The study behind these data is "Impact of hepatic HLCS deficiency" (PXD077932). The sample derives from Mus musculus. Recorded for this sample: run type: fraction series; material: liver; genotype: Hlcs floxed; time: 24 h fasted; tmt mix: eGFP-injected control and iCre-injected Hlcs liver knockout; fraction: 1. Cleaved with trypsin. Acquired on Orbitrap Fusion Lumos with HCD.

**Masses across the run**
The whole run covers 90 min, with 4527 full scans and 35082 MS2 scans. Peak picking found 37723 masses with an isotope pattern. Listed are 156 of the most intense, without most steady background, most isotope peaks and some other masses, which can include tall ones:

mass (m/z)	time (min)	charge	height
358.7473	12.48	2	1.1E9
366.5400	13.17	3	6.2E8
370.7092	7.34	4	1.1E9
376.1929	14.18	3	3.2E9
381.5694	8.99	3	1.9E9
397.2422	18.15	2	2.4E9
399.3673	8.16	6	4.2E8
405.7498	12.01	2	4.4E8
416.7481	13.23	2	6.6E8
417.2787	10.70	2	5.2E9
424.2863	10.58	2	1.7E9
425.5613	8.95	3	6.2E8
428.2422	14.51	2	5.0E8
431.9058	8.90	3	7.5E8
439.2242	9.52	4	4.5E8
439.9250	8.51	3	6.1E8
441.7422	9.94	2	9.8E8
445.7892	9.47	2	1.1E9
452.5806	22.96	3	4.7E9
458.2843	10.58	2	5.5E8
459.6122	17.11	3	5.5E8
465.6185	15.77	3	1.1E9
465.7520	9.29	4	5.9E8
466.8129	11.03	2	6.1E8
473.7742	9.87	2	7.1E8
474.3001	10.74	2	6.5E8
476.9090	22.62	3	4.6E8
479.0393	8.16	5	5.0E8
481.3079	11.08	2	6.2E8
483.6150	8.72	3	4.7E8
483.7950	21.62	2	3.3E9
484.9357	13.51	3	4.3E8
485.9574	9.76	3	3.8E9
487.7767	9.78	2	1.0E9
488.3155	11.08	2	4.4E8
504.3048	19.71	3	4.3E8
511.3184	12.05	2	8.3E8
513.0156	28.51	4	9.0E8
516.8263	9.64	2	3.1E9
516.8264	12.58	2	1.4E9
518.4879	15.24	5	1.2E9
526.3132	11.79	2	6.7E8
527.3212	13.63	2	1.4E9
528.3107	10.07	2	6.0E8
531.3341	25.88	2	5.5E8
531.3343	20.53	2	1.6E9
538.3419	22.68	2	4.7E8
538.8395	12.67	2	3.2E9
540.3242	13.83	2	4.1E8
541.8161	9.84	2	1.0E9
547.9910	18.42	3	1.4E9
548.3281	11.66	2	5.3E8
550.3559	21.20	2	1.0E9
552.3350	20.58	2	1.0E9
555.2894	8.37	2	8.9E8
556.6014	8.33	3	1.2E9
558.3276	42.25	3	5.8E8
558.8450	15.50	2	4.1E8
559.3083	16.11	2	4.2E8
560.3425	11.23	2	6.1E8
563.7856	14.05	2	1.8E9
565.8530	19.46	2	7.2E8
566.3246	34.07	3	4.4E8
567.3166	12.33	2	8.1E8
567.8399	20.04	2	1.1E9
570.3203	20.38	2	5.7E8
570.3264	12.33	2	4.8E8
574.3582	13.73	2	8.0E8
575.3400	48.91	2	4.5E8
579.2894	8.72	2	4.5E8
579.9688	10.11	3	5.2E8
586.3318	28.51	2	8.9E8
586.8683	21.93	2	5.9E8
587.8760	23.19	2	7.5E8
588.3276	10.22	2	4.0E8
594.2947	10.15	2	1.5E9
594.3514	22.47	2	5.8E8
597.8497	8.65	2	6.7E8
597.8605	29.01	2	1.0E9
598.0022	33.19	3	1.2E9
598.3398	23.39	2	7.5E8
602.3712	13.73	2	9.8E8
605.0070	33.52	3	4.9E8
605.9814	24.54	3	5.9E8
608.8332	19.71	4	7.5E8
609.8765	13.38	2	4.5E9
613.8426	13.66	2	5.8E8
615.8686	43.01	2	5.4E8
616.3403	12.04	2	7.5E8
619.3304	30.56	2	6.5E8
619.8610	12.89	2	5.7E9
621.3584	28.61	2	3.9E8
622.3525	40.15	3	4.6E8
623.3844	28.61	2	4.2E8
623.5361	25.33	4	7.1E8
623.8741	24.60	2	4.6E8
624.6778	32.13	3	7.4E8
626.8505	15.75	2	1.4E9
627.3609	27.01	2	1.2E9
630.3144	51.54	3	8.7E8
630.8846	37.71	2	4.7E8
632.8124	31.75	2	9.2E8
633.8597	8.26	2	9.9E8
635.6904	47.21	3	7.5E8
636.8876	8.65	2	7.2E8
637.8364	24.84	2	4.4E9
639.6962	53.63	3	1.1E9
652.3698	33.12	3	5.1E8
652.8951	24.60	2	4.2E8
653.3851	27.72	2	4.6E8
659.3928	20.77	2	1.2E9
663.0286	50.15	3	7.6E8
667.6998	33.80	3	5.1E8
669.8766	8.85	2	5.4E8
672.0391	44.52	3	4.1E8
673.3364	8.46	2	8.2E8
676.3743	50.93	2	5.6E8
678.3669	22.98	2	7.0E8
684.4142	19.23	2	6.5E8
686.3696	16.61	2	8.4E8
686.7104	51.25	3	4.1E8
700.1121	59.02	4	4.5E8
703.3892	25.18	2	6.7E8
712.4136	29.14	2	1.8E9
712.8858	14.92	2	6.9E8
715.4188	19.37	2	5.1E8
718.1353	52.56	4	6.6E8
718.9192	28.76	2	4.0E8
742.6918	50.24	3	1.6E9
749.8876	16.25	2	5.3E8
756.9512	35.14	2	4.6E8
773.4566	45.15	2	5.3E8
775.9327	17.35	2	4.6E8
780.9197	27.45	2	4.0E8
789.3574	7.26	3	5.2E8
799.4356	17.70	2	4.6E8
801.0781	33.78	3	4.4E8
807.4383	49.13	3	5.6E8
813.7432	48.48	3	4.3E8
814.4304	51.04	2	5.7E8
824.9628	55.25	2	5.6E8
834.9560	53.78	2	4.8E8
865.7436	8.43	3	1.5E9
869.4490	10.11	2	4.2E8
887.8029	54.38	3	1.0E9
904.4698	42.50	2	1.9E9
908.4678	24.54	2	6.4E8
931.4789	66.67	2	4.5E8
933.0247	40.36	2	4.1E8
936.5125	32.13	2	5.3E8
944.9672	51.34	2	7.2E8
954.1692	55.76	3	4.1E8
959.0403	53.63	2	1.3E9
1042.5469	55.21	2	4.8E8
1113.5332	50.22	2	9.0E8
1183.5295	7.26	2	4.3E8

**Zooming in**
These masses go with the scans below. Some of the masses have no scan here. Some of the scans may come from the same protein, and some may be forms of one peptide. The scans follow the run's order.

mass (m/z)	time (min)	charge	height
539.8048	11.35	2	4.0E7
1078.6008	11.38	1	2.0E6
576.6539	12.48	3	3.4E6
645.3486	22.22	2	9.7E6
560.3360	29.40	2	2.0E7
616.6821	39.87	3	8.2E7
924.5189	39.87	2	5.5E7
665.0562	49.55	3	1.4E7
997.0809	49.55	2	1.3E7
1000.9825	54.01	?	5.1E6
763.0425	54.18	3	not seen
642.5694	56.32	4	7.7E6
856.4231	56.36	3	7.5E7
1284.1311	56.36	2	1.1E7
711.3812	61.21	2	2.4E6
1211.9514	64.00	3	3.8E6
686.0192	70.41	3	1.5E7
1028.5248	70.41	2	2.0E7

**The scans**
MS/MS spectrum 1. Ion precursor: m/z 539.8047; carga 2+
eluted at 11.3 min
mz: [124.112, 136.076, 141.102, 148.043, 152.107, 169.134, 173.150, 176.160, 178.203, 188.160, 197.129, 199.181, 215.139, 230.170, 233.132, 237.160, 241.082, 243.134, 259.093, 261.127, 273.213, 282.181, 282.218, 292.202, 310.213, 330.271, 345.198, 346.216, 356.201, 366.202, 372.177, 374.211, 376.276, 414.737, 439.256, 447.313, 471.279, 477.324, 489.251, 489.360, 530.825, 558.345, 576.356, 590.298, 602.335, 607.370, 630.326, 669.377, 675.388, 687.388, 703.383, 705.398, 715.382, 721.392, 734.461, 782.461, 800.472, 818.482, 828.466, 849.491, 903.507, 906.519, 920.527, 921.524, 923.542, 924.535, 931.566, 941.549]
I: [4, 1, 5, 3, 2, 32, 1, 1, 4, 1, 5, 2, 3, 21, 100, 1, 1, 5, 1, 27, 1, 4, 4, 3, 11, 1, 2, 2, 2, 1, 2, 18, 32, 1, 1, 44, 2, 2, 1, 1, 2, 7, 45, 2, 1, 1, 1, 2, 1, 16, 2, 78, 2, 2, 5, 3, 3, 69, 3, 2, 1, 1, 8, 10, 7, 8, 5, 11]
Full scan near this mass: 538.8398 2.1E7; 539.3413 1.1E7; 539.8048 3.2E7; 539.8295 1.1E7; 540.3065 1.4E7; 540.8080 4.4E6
Fragment matches: 376.276 y1 | 447.313 y2 | 576.356 y3 | 705.398 y4 | 818.482 y5 | 931.566 y6 | 261.127 b2 | 374.211 b3 | 558.345 y3-H2O | 687.388 y4-H2O | 800.472 y5-H2O | 197.129 b2-CH4SO | 310.213 b3-CH4SO | 356.201 b3-H2O | 439.256 b4-CH4SO | 233.132 a2 | 346.216 a3 | 215.139 internal IE-CO | 241.082 internal EE-H2O | 243.134 internal IE | 259.093 internal EE | 372.177 internal IEE | 230.170 tag ion
Rank 1: M(ox)IIEEAK(tmt)
Certainty: 99%
Protein: T-complex protein 1 subunit epsilon (Cct5, P80316)

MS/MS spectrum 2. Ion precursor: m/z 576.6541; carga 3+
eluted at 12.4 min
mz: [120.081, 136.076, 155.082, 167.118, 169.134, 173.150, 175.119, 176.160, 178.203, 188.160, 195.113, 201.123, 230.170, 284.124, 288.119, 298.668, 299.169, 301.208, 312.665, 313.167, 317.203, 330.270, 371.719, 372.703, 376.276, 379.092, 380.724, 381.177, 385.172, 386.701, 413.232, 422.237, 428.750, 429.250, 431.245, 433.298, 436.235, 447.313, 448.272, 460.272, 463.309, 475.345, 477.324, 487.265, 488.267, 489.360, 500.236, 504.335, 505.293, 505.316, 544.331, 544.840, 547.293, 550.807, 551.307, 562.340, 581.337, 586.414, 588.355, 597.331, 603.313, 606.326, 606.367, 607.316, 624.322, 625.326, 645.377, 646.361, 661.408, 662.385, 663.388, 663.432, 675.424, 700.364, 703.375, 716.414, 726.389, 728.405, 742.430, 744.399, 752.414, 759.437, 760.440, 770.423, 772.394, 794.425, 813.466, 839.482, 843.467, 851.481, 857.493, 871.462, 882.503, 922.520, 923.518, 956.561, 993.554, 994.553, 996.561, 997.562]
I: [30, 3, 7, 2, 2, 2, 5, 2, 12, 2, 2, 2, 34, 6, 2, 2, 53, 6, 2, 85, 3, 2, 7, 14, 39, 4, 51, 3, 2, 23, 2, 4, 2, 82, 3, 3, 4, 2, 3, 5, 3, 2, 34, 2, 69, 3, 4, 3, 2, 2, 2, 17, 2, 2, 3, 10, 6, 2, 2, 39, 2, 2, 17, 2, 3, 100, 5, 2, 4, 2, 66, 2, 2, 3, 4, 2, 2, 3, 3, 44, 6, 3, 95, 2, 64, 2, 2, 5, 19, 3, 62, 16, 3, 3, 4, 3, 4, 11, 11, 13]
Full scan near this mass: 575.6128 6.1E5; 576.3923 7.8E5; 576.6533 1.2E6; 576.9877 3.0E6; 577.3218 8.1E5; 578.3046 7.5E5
Fragment matches: 376.276 y1 | 477.324 y2 | 606.367 y3 | 663.388 y4 | 760.440 y5 | 380.724 y5++ | 857.493 y6 | 429.250 y6++ | 956.561 y7 | 317.203 b1 | 431.245 b3 | 488.267 b4 | 625.326 b5 | 313.167 b5++ | 772.394 b6 | 386.701 b6++ | 871.462 b7 | 436.235 b7++ | 588.355 y3-H2O | 645.377 y4-H2O | 646.361 y4-NH3 | 742.430 y5-H2O | 371.719 y5-H2O++ | 839.482 y6-H2O | 413.232 b3-H2O | 607.316 b5-H2O | 460.272 a4 | 597.331 a5 | 744.399 a6 | 843.467 a7 | 155.082 internal PG | 167.118 internal PP-CO | 195.113 internal PP | 284.124 internal PGE | 288.119 internal GET | 381.177 internal PPGE | 385.172 internal PGET | 120.081 immonium F | 230.170 tag ion
Rank 1: (tmt)-SGGGHFVPPGETK(tmt)
Certainty: 99%
Protein: 182 kDa tankyrase-1-binding protein (Tnks1bp1, P58871)

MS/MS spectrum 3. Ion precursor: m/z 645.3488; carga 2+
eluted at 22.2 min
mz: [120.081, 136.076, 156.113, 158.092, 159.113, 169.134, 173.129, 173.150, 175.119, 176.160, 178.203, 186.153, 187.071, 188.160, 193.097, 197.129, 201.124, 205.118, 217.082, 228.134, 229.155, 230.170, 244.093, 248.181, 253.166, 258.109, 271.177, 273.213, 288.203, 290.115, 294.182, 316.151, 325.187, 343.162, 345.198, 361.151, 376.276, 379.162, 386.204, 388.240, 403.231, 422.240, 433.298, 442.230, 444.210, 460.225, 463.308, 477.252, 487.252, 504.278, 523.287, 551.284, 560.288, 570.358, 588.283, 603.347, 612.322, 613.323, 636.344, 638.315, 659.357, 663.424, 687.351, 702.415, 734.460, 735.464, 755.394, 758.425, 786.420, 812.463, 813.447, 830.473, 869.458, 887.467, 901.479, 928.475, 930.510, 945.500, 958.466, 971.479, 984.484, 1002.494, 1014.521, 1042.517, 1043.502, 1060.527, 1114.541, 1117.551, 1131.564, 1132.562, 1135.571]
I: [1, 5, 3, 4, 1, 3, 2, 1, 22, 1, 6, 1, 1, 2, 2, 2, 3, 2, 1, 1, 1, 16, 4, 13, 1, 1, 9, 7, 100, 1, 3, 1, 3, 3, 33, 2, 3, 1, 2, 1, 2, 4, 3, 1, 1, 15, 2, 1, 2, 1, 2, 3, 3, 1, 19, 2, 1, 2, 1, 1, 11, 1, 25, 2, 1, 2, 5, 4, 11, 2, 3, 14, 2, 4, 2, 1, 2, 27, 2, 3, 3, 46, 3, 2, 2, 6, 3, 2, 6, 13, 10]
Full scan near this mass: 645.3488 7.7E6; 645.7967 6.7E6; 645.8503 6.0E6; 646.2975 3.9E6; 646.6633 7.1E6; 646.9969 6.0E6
Fragment matches: 175.119 y1 | 288.203 y2 | 403.231 y3 | 504.278 y4 | 603.347 y5 | 702.415 y6 | 830.473 y7 | 945.500 y8 | 345.198 b1 | 460.225 b2 | 588.283 b3 | 687.351 b4 | 786.420 b5 | 887.467 b6 | 1002.494 b7 | 158.092 y1-NH3 | 271.177 y2-NH3 | 386.204 y3-NH3 | 487.252 y4-NH3 | 812.463 y7-H2O | 813.447 y7-NH3 | 928.475 y8-NH3 | 869.458 b6-H2O | 984.484 b7-H2O | 560.288 a3 | 659.357 a4 | 758.425 a5 | 636.344 precursor-H2O++ | 173.129 internal VT-CO | 201.124 internal VT | 217.082 internal TD | 228.134 internal QV | 244.093 internal DQ | 316.151 internal VTD | 343.162 internal DQV | 442.230 internal DQVV | 230.170 tag ion
Rank 1: (tmt)-N(deam)DQVVTDLR
Certainty: 99%
Protein: Argininosuccinate lyase (Asl, Q91YI0)

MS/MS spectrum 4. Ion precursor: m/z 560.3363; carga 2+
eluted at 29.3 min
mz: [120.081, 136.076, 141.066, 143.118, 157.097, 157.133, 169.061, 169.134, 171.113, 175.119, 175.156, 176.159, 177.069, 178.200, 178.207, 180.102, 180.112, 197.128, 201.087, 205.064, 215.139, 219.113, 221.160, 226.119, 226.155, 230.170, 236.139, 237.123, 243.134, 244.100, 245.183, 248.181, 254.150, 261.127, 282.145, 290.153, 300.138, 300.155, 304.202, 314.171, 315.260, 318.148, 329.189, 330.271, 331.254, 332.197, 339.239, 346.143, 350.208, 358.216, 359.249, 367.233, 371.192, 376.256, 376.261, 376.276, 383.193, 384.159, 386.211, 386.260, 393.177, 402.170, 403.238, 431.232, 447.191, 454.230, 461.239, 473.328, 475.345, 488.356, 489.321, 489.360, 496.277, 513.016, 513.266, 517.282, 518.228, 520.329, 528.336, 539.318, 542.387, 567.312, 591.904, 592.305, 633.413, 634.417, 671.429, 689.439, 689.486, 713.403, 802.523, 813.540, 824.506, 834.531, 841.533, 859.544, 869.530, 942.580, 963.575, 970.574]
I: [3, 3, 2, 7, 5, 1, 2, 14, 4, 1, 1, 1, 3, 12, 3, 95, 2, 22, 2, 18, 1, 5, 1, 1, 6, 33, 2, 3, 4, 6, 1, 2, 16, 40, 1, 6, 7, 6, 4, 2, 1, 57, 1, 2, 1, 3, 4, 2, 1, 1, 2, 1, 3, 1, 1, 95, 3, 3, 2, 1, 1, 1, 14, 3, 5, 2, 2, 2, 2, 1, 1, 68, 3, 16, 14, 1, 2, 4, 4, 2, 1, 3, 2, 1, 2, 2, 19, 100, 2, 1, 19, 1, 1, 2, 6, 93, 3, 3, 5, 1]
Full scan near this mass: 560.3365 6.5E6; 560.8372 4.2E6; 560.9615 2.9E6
Fragment matches: 376.276 y1 | 489.360 y2 | 689.439 y4 | 802.523 y5 | 859.544 y6 | 261.127 b2 | 318.148 b3 | 431.232 b4 | 359.249 y1-NH3 | 542.387 y3-H2O | 671.429 y4-H2O | 841.533 y6-H2O | 942.580 y7-CH4SO | 197.128 b2-CH4SO | 254.150 b3-CH4SO | 300.138 b3-H2O | 367.233 b4-CH4SO | 496.277 b5-CH4SO | 567.312 b6-CH4SO | 290.153 a3 | 403.238 a4 | 528.336 precursor-CH4SO++ | 143.118 internal GL-CO | 171.113 internal GL | 177.069 internal M(ox)G-CO | 201.087 internal EA | 205.064 internal M(ox)G | 215.139 internal LE-CO | 243.134 internal LE | 282.145 internal GLE-H2O | 300.155 internal GLE | 314.171 internal LEA | 371.192 internal GLEA | 447.191 internal M(ox)GLE | 230.170 tag ion
Rank 1: LM(ox)GLEALK(tmt)
Certainty: 98%
Protein: T-complex protein 1 subunit epsilon (Cct5, P80316)

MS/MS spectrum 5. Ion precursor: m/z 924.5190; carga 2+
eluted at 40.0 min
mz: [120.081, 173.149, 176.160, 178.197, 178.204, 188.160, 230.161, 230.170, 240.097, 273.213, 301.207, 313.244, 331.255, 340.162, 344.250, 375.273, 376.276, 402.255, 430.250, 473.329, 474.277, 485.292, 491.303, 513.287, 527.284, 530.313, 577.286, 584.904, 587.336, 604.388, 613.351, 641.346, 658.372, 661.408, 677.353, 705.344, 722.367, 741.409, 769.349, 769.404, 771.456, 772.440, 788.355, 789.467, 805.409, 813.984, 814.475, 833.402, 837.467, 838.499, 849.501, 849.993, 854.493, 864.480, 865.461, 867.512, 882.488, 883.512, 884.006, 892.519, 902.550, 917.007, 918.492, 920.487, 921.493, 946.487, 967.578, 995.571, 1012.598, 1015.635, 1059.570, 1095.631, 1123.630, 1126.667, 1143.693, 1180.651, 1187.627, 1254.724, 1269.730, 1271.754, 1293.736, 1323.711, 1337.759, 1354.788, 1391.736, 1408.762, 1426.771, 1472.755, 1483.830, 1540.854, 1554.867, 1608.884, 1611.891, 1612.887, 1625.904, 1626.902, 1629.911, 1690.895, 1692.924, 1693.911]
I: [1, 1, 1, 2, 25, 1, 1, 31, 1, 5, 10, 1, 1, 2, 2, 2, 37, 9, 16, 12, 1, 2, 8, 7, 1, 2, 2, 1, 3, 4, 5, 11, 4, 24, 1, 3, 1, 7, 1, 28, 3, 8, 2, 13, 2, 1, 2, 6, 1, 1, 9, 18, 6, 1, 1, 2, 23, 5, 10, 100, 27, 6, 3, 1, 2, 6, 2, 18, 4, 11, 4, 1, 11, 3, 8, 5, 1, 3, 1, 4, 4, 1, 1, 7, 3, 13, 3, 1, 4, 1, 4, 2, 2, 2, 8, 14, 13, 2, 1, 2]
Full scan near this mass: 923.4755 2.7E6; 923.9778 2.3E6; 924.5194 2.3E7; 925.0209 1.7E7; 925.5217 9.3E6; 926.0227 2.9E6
Fragment matches: 376.276 y1 | 491.303 y2 | 604.388 y3 | 661.408 y4 | 789.467 y5 | 902.550 y6 | 1015.635 y7 | 1143.693 y8 | 1271.754 y9 | 301.207 b1 | 430.250 b2 | 577.286 b3 | 705.344 b4 | 833.402 b5 | 946.487 b6 | 1059.570 b7 | 1187.627 b8 | 1472.755 b11 | 474.277 y2-NH3 | 771.456 y5-H2O | 772.440 y5-NH3 | 1126.667 y8-NH3 | 1254.724 y9-NH3 | 1354.788 y10-CH4SO | 1483.830 y11-CH4SO | 513.287 b3-CH4SO | 641.346 b4-CH4SO | 769.404 b5-CH4SO | 882.488 b6-CH4SO | 995.571 b7-CH4SO | 1123.630 b8-CH4SO | 1180.651 b9-CH4SO | 1293.736 b10-CH4SO | 1408.762 b11-CH4SO | 273.213 a1 | 402.255 a2 | 677.353 a4 | 805.409 a5 | 918.492 a6 | 892.519 precursor-CH4SO++ | 230.170 tag ion
Rank 1: (tmt)-AEM(ox)QQILQGLDK(tmt)
Certainty: 99%
Protein: Argininosuccinate lyase (Asl, Q91YI0)

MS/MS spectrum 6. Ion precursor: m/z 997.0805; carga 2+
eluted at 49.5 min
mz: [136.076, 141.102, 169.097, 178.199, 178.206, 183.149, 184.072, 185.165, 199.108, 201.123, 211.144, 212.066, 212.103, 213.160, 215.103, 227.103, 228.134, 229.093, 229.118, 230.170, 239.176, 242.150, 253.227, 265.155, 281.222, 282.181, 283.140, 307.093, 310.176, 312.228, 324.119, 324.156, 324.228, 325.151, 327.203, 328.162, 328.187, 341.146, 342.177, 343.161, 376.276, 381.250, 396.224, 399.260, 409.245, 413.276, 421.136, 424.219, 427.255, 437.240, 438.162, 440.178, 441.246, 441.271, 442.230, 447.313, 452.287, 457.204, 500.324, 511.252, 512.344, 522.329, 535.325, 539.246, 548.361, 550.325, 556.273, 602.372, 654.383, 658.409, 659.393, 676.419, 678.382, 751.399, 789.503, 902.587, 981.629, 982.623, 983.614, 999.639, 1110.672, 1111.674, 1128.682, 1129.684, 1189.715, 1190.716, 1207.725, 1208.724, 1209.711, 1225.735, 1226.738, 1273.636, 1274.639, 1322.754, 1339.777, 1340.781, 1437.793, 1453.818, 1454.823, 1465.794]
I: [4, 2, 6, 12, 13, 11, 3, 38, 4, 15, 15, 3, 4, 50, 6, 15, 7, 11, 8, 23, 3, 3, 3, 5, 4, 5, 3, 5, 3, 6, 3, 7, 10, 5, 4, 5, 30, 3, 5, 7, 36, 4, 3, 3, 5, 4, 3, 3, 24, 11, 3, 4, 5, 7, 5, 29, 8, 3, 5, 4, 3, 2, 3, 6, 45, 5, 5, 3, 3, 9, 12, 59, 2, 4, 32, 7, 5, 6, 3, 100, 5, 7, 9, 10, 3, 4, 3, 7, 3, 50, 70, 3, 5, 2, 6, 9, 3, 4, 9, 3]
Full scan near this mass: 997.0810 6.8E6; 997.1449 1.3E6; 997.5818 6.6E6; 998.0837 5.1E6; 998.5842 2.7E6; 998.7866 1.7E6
Fragment matches: 376.276 y1 | 447.313 y2 | 548.361 y3 | 676.419 y4 | 789.503 y5 | 902.587 y6 | 999.639 y7 | 1128.682 y8 | 1225.735 y9 | 1339.777 y10 | 1453.818 y11 | 213.160 b2 | 312.228 b3 | 427.255 b4 | 654.383 b6 | 658.409 y4-H2O | 659.393 y4-NH3 | 981.629 y7-H2O | 1110.672 y8-H2O | 1207.725 y9-H2O | 1322.754 y10-NH3 | 409.245 b4-H2O | 522.329 b5-H2O | 751.399 b7-NH3 | 185.165 a2 | 399.260 a4 | 183.149 internal PL-CO | 199.108 internal PE-CO | 201.123 internal DI-CO | 211.144 internal PL | 212.103 internal NP | 215.103 internal VD | 227.103 internal PE | 228.134 internal IN | 229.093 internal NN | 229.118 internal DI | 242.150 internal IQ | 324.156 internal PEP | 324.228 internal PLI | 328.187 internal LVD | 341.146 internal NPE | 342.177 internal INN | 343.161 internal DIN | 437.240 internal PEPL | 441.271 internal LVDI | 442.230 internal VDIN | 452.287 internal PLIQ | 457.204 internal DINN | 550.325 internal PEPLI | 678.382 internal PEPLIQ | 230.170 tag ion | 1111.674 y8-H2O M+1 | 1129.684 y8 M+1 | 1226.738 y9 M+1
Rank 1: VLVDINNPEPLIQTAK(tmt)
Certainty: 99%
Protein: T-complex protein 1 subunit epsilon (Cct5, P80316)

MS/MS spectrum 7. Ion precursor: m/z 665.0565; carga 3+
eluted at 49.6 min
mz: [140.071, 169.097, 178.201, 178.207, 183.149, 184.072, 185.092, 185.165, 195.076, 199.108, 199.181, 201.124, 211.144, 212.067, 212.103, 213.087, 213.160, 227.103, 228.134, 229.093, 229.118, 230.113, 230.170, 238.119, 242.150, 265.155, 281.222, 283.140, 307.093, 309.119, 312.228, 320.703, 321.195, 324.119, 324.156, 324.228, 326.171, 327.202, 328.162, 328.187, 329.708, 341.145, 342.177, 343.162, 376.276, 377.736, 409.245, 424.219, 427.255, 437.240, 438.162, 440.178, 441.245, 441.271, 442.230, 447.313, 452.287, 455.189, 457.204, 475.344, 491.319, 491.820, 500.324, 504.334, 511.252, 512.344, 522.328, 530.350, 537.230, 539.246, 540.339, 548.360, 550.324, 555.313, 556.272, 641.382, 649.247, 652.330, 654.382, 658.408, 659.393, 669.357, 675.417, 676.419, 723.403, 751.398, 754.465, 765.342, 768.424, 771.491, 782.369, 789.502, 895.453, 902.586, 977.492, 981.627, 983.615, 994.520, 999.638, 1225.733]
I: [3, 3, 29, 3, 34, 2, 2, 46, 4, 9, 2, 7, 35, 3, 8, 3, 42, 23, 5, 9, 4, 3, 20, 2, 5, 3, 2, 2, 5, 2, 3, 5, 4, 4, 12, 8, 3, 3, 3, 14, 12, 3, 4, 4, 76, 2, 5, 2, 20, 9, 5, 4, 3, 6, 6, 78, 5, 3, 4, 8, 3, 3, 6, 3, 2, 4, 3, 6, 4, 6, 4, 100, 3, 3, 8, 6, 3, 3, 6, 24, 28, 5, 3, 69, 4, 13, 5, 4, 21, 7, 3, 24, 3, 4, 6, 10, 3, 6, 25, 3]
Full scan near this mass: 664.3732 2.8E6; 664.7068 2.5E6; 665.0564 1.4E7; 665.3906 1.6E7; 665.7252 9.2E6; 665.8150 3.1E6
Same neutral mass as scan 6, in a different charge state and at about the same time. The peaks in common include that scan's y1, y2, y3, y4, y5, y6, y7 and y9.
Fragment matches: 376.276 y1 | 447.313 y2 | 548.360 y3 | 676.419 y4 | 789.502 y5 | 902.586 y6 | 999.638 y7 | 500.324 y7++ | 1225.733 y9 | 213.160 b2 | 312.228 b3 | 427.255 b4 | 540.339 b5 | 654.382 b6 | 768.424 b7 | 994.520 b9 | 530.350 y3-H2O | 658.408 y4-H2O | 329.708 y4-H2O++ | 771.491 y5-H2O | 981.627 y7-H2O | 491.319 y7-H2O++ | 409.245 b4-H2O | 522.328 b5-H2O | 751.398 b7-NH3 | 977.492 b9-NH3 | 185.165 a2 | 512.344 a5 | 183.149 internal PL-CO | 199.108 internal PE-CO | 201.124 internal DI-CO | 211.144 internal PL | 212.103 internal NP | 227.103 internal PE | 228.134 internal IN | 229.093 internal NN | 229.118 internal DI | 230.113 internal QT | 242.150 internal IQ | 324.156 internal PEP | 324.228 internal PLI | 328.187 internal LVD | 341.145 internal NPE | 342.177 internal INN | 343.162 internal DIN | 437.240 internal PEPL | 441.271 internal LVDI | 442.230 internal VDIN | 452.287 internal PLIQ | 455.189 internal NNPE | 457.204 internal DINN | 550.324 internal PEPLI | 230.170 tag ion | 491.820 y7-H2O++ M+1
Rank 1: VLVDINNPEPLIQTAK(tmt)
Certainty: 99%
Protein: T-complex protein 1 subunit epsilon (Cct5, P80316)

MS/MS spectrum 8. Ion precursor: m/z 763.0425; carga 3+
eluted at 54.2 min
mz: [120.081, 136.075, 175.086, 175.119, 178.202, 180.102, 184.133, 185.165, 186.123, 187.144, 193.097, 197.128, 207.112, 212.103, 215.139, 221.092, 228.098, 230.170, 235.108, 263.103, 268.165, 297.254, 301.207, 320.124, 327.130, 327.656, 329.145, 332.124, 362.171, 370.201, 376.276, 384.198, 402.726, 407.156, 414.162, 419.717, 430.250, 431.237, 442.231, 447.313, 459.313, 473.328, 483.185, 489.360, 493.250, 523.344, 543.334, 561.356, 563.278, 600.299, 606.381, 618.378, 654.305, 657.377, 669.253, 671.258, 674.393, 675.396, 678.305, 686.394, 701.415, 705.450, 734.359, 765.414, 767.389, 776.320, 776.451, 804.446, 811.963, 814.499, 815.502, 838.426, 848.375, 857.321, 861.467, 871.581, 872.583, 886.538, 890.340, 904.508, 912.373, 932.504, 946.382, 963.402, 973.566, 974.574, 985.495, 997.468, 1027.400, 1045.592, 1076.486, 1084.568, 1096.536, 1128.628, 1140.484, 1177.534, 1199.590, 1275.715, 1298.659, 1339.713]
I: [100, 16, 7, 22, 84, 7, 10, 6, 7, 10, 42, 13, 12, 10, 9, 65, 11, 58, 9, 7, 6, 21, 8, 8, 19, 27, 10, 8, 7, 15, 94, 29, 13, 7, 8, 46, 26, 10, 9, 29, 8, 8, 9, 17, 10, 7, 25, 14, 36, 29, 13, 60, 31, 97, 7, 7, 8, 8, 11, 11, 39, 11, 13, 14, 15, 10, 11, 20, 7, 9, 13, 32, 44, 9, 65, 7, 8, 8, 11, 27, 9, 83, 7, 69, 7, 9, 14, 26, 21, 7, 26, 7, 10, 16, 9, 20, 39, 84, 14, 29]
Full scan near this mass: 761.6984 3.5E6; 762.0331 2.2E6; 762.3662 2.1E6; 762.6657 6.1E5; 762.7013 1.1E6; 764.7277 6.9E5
Fragment matches: 175.119 y1 | 563.278 y5 | 678.305 y6 | 912.373 y8 | 1027.400 y9 | 1140.484 y10 | 301.207 b1 | 430.250 b2 | 543.334 b3 | 657.377 b4 | 804.446 b5 | 861.467 b6 | 932.504 b7 | 1045.592 b8 | 848.375 y8-CH4SO | 963.402 y9-CH4SO | 1076.486 y10-CH4SO | 1177.534 y11-CH4SO | 1128.628 b9-H2O | 776.451 a5 | 904.508 a7 | 120.081 immonium F | 230.170 tag ion
Rank 1: (tmt)-AELNFGAITLN(deam)SM(ox)DATSER isolated at M+1
Certainty: 90%
Protein: Argininosuccinate lyase (Asl, Q91YI0)

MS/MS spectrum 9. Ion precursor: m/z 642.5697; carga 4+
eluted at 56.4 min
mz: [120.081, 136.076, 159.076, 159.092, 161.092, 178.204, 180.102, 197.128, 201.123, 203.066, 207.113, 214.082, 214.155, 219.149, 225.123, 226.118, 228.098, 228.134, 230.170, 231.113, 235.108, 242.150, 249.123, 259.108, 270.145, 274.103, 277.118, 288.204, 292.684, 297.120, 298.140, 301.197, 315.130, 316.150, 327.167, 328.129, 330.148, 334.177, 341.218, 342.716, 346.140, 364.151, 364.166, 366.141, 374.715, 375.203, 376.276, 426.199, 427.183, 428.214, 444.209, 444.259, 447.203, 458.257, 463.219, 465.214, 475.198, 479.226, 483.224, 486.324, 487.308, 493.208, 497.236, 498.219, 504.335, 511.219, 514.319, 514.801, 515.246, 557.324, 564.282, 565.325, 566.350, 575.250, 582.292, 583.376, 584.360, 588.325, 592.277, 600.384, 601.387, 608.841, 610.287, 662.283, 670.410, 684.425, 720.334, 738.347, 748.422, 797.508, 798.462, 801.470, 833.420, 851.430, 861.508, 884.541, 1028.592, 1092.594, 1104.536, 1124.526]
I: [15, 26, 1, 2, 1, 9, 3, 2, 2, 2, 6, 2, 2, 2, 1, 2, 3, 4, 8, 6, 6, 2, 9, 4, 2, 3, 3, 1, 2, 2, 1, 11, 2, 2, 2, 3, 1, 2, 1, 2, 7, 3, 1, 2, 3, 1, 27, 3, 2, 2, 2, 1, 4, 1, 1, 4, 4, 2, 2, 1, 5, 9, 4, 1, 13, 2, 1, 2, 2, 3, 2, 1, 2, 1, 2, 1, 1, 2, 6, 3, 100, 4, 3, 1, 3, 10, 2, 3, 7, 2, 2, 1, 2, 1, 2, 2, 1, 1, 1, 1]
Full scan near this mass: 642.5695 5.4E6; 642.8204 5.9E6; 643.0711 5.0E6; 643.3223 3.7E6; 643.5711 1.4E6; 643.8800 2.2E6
Fragment matches: 376.276 y1 | 504.335 y2 | 601.387 y3 | 301.197 y3++ | 748.422 y4 | 374.715 y4++ | 861.508 y5 | 1092.594 y8 | 277.118 b2 | 364.151 b3 | 511.219 b4 | 610.287 b5 | 738.347 b6 | 851.430 b7 | 1124.526 b10 | 486.324 y2-H2O | 487.308 y2-NH3 | 583.376 y3-H2O | 584.360 y3-NH3 | 292.684 y3-NH3++ | 684.425 y4-CH4SO | 342.716 y4-CH4SO++ | 797.508 y5-CH4SO | 884.541 y6-CH4SO | 1028.592 y8-CH4SO | 588.325 y9-H2O++ | 259.108 b2-H2O | 346.140 b3-H2O | 493.208 b4-H2O | 592.277 b5-H2O | 720.334 b6-H2O | 833.420 b7-H2O | 249.123 a2 | 483.224 a4 | 582.292 a5 | 159.076 internal TG | 201.123 internal LS | 203.066 internal SD | 207.113 internal FS-CO | 214.155 internal QL-CO | 226.118 internal PQ | 228.134 internal VQ | 235.108 internal FS | 242.150 internal QL | 274.103 internal SDA | 298.140 internal LSD-H2O | 316.150 internal LSD | 334.177 internal SFV | 341.218 internal VQL | 375.203 internal FVQ | 444.209 internal QLSD | 120.081 immonium F | 136.076 immonium Y | 230.170 tag ion
Rank 1: EFSFVQLSDAYSTGSSLM(ox)PQK(tmt)
Certainty: 99%
Protein: Argininosuccinate lyase (Asl, Q91YI0)

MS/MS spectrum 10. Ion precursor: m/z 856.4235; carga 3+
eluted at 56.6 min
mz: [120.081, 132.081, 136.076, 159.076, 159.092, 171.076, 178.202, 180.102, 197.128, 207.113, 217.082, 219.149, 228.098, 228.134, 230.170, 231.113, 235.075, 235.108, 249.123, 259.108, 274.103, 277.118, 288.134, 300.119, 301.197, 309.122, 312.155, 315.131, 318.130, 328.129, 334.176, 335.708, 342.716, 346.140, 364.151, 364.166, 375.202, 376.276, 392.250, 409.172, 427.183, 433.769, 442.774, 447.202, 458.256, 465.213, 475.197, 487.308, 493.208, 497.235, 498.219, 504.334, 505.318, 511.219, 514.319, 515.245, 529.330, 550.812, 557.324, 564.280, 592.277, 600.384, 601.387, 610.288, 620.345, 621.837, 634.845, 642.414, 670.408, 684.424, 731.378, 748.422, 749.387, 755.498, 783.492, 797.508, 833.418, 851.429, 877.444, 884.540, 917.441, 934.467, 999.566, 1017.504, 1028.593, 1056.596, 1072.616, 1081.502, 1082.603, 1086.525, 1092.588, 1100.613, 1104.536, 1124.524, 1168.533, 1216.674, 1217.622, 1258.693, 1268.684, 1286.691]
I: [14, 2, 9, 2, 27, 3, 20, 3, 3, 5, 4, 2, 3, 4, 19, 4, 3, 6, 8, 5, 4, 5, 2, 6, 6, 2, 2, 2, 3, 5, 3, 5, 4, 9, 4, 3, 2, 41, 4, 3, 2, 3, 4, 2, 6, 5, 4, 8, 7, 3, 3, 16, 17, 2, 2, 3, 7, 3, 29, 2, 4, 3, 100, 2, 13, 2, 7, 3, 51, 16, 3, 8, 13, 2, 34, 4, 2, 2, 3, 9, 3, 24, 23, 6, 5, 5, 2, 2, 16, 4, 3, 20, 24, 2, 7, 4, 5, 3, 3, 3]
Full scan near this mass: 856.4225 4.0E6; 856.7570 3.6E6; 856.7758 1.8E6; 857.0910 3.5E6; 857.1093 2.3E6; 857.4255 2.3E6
The same neutral mass as scan 9, in a different charge state and at about the same time. The peaks in common include scan 9's b7, b10, y1, y2, y3, y3++, y4 and y8.
Fragment matches: 376.276 y1 | 504.334 y2 | 601.387 y3 | 301.197 y3++ | 748.422 y4 | 1092.588 y8 | 277.118 b2 | 364.151 b3 | 511.219 b4 | 610.288 b5 | 851.429 b7 | 1124.524 b10 | 487.308 y2-NH3 | 684.424 y4-CH4SO | 797.508 y5-CH4SO | 884.540 y6-CH4SO | 1028.593 y8-CH4SO | 1216.674 y10-CH4SO | 259.108 b2-H2O | 346.140 b3-H2O | 493.208 b4-H2O | 592.277 b5-H2O | 833.418 b7-H2O | 249.123 a2 | 274.103 internal SDA | 334.176 internal SFV | 375.202 internal FVQ | 409.172 internal YSTG | 120.081 immonium F | 136.076 immonium Y | 230.170 tag ion
Rank 1: EFSFVQLSDAYSTGSSLM(ox)PQK(tmt)
Certainty: 99%
Protein: Argininosuccinate lyase (Asl, Q91YI0)

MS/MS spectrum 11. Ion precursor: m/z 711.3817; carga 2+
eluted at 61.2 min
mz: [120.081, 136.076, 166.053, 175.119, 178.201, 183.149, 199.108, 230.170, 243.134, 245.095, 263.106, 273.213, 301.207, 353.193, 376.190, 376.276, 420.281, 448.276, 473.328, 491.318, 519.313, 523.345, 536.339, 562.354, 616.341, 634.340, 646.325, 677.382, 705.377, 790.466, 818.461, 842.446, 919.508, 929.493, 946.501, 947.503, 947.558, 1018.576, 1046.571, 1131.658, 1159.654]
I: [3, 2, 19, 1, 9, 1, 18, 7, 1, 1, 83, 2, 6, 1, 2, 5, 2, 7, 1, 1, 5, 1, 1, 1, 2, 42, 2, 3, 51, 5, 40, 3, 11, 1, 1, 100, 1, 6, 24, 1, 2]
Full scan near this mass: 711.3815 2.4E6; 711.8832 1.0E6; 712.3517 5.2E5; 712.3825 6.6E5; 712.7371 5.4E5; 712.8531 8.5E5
Fragment matches: 166.053 y1 | 263.106 y2 | 376.190 y3 | 301.207 b1 | 448.276 b2 | 519.313 b3 | 634.340 b4 | 705.377 b5 | 818.461 b6 | 947.503 b7 | 1046.571 b8 | 1159.654 b9 | 199.108 y2-CH4SO | 245.095 y2-H2O | 929.493 b7-H2O | 273.213 a1 | 420.281 a2 | 491.318 a3 | 677.382 a5 | 790.466 a6 | 919.508 a7 | 1018.576 a8 | 1131.658 a9 | 243.134 internal LE | 120.081 immonium F | 230.170 tag ion
Rank 1: (tmt)-AFADALEVIPM(ox)
Certainty: 99%
Protein: T-complex protein 1 subunit epsilon (Cct5, P80316)

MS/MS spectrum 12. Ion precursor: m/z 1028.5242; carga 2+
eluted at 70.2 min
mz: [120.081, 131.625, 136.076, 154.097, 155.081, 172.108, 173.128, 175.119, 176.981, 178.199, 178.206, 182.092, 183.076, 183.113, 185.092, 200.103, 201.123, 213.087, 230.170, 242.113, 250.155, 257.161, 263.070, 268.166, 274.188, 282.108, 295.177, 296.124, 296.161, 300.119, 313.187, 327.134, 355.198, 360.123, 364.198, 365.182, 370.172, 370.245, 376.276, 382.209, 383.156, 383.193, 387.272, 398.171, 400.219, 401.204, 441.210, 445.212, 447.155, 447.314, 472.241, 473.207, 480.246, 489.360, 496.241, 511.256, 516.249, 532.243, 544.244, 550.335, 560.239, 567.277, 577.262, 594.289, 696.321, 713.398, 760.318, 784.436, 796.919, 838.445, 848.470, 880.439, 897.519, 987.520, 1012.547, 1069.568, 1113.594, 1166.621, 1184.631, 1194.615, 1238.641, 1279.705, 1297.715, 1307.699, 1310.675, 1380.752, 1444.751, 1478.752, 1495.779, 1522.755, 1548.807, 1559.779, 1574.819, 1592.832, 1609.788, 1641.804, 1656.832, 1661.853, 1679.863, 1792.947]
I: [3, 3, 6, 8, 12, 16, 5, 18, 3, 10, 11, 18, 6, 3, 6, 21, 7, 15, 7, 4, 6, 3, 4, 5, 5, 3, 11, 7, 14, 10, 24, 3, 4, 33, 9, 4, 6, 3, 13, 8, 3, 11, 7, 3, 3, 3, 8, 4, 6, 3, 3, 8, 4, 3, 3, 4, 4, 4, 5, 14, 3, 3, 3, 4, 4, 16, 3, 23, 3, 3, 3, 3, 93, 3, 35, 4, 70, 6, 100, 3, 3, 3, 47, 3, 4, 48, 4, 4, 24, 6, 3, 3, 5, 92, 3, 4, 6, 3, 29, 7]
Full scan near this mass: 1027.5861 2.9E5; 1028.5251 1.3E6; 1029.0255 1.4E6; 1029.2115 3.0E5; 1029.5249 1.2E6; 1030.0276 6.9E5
Fragment matches: 175.119 y1 | 274.188 y2 | 387.272 y3 | 550.335 y4 | 713.398 y5 | 784.436 y6 | 897.519 y7 | 1012.547 y8 | 1113.594 y9 | 1184.631 y10 | 1297.715 y11 | 1444.751 y12 | 1559.779 y13 | 1656.832 y14 | 200.103 b2 | 313.187 b3 | 400.219 b4 | 257.161 y2-NH3 | 370.245 y3-NH3 | 1166.621 y10-H2O | 1279.705 y11-H2O | 1380.752 y12-CH4SO | 1495.779 y13-CH4SO | 1592.832 y14-CH4SO | 1679.863 y15-CH4SO | 1792.947 y16-CH4SO | 182.092 b2-H2O | 183.076 b2-NH3 | 295.177 b3-H2O | 296.161 b3-NH3 | 382.209 b4-H2O | 383.193 b4-NH3 | 480.246 b5-NH3 | 594.289 b6-H2O | 172.108 a2 | 173.128 internal LS-CO | 183.113 internal LS-H2O | 185.092 internal SP | 201.123 internal LS | 213.087 internal PD | 263.070 internal DM(ox) | 282.108 internal SPD-H2O | 300.119 internal SPD | 327.134 internal YY | 360.123 internal PDM(ox) | 398.171 internal AYY | 401.204 internal LATD | 447.155 internal SPDM(ox) | 473.207 internal PDM(ox)L | 511.256 internal LAYY | 544.244 internal PDM(ox)LA | 136.076 immonium Y
Rank 1: QALSPDM(ox)LATDLAYYLVR
Certainty: 99%
Protein: Argininosuccinate lyase (Asl, Q91YI0)

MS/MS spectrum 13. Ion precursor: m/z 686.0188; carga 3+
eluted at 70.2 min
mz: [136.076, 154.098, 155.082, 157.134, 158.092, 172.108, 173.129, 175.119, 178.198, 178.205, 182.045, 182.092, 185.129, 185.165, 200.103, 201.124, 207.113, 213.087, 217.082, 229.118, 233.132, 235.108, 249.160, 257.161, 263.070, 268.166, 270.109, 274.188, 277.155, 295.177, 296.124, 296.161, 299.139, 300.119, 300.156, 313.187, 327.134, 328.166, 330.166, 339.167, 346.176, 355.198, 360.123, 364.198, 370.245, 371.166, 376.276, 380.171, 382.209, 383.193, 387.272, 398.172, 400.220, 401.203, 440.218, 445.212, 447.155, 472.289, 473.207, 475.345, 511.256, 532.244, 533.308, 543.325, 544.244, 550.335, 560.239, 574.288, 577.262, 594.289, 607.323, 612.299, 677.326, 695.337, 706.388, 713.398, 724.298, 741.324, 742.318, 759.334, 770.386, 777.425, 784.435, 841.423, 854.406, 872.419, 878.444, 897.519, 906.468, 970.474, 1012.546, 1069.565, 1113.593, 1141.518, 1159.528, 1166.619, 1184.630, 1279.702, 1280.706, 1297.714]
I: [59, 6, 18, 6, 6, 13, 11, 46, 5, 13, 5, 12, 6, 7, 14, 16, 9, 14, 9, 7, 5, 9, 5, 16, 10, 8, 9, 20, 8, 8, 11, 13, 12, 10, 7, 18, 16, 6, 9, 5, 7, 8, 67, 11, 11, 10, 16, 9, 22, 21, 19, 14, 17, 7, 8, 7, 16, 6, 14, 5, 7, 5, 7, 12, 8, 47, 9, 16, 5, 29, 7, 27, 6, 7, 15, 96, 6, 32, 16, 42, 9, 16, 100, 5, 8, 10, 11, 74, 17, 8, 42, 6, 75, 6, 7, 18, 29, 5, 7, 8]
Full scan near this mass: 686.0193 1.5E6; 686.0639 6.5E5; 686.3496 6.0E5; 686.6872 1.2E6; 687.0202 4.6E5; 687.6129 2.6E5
Same neutral mass as scan 12, in a different charge state and at about the same time. Recurring here: that scan's y4, y5, y6, y7, y8, y9, y10 and y11.
Fragment matches: 175.119 y1 | 274.188 y2 | 387.272 y3 | 550.335 y4 | 713.398 y5 | 784.435 y6 | 897.519 y7 | 1012.546 y8 | 1113.593 y9 | 1184.630 y10 | 1297.714 y11 | 200.103 b2 | 313.187 b3 | 400.220 b4 | 612.299 b6 | 759.334 b7 | 872.419 b8 | 1159.528 b11 | 158.092 y1-NH3 | 257.161 y2-NH3 | 370.245 y3-NH3 | 533.308 y4-NH3 | 1166.619 y10-H2O | 1279.702 y11-H2O | 182.092 b2-H2O | 295.177 b3-H2O | 296.161 b3-NH3 | 382.209 b4-H2O | 383.193 b4-NH3 | 594.289 b6-H2O | 695.337 b7-CH4SO | 741.324 b7-H2O | 854.406 b8-H2O | 1141.518 b11-H2O | 172.108 a2 | 157.134 internal AL-CO | 173.129 internal LS-CO | 185.129 internal AL | 201.124 internal LS | 207.113 internal AY-CO | 213.087 internal PD | 217.082 internal TD | 229.118 internal DL | 235.108 internal AY | 249.160 internal YL-CO | 263.070 internal DM(ox) | 277.155 internal YL | 299.139 internal YY-CO | 300.119 internal SPD | 300.156 internal DLA | 327.134 internal YY | 330.166 internal TDL | 360.123 internal PDM(ox) | 398.172 internal AYY | 401.203 internal LATD | 440.218 internal YYL | 447.155 internal SPDM(ox) | 473.207 internal PDM(ox)L | 511.256 internal LAYY | 544.244 internal PDM(ox)LA | 136.076 immonium Y | 1280.706 y11-H2O M+1
Rank 1: QALSPDM(ox)LATDLAYYLVR
Certainty: 99%
Protein: Argininosuccinate lyase (Asl, Q91YI0)

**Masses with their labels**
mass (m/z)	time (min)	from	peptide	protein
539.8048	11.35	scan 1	M(ox)IIEEAK(tmt)	Cct5
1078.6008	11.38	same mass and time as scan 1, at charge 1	M(ox)IIEEAK(tmt)	Cct5
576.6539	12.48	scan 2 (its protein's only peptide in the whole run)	(tmt)-SGGGHFVPPGETK(tmt)	Tnks1bp1 (rests on one peptide)
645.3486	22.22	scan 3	(tmt)-N(deam)DQVVTDLR	Asl
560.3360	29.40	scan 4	LM(ox)GLEALK(tmt)	Cct5
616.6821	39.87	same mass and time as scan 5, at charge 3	(tmt)-AEM(ox)QQILQGLDK(tmt)	Asl
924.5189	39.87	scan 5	(tmt)-AEM(ox)QQILQGLDK(tmt)	Asl
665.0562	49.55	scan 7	VLVDINNPEPLIQTAK(tmt)	Cct5
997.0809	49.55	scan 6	VLVDINNPEPLIQTAK(tmt)	Cct5
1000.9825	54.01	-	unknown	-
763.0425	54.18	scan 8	(tmt)-AELNFGAITLN(deam)SM(ox)DATSER isolated at M+1	Asl
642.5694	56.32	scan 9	EFSFVQLSDAYSTGSSLM(ox)PQK(tmt)	Asl
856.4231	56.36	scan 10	EFSFVQLSDAYSTGSSLM(ox)PQK(tmt)	Asl
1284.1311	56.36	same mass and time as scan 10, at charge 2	EFSFVQLSDAYSTGSSLM(ox)PQK(tmt)	Asl
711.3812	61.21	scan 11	(tmt)-AFADALEVIPM(ox)	Cct5
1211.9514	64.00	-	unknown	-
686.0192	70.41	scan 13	QALSPDM(ox)LATDLAYYLVR	Asl
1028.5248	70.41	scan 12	QALSPDM(ox)LATDLAYYLVR	Asl

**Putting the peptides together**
- Scans 1, 4, 6, 7 and 11: 4 peptides of T-complex protein 1 subunit epsilon (Cct5, P80316). These scans cover residues 28-35, 155-170, 393-399 and 450-460 of its 541 residues.
- Scans 3, 5, 8, 9, 10, 12 and 13: 5 peptides of Argininosuccinate lyase (Asl, Q91YI0). These scans cover residues 58-69, 114-122, 218-236, 267-287 and 362-379 of its 464 residues.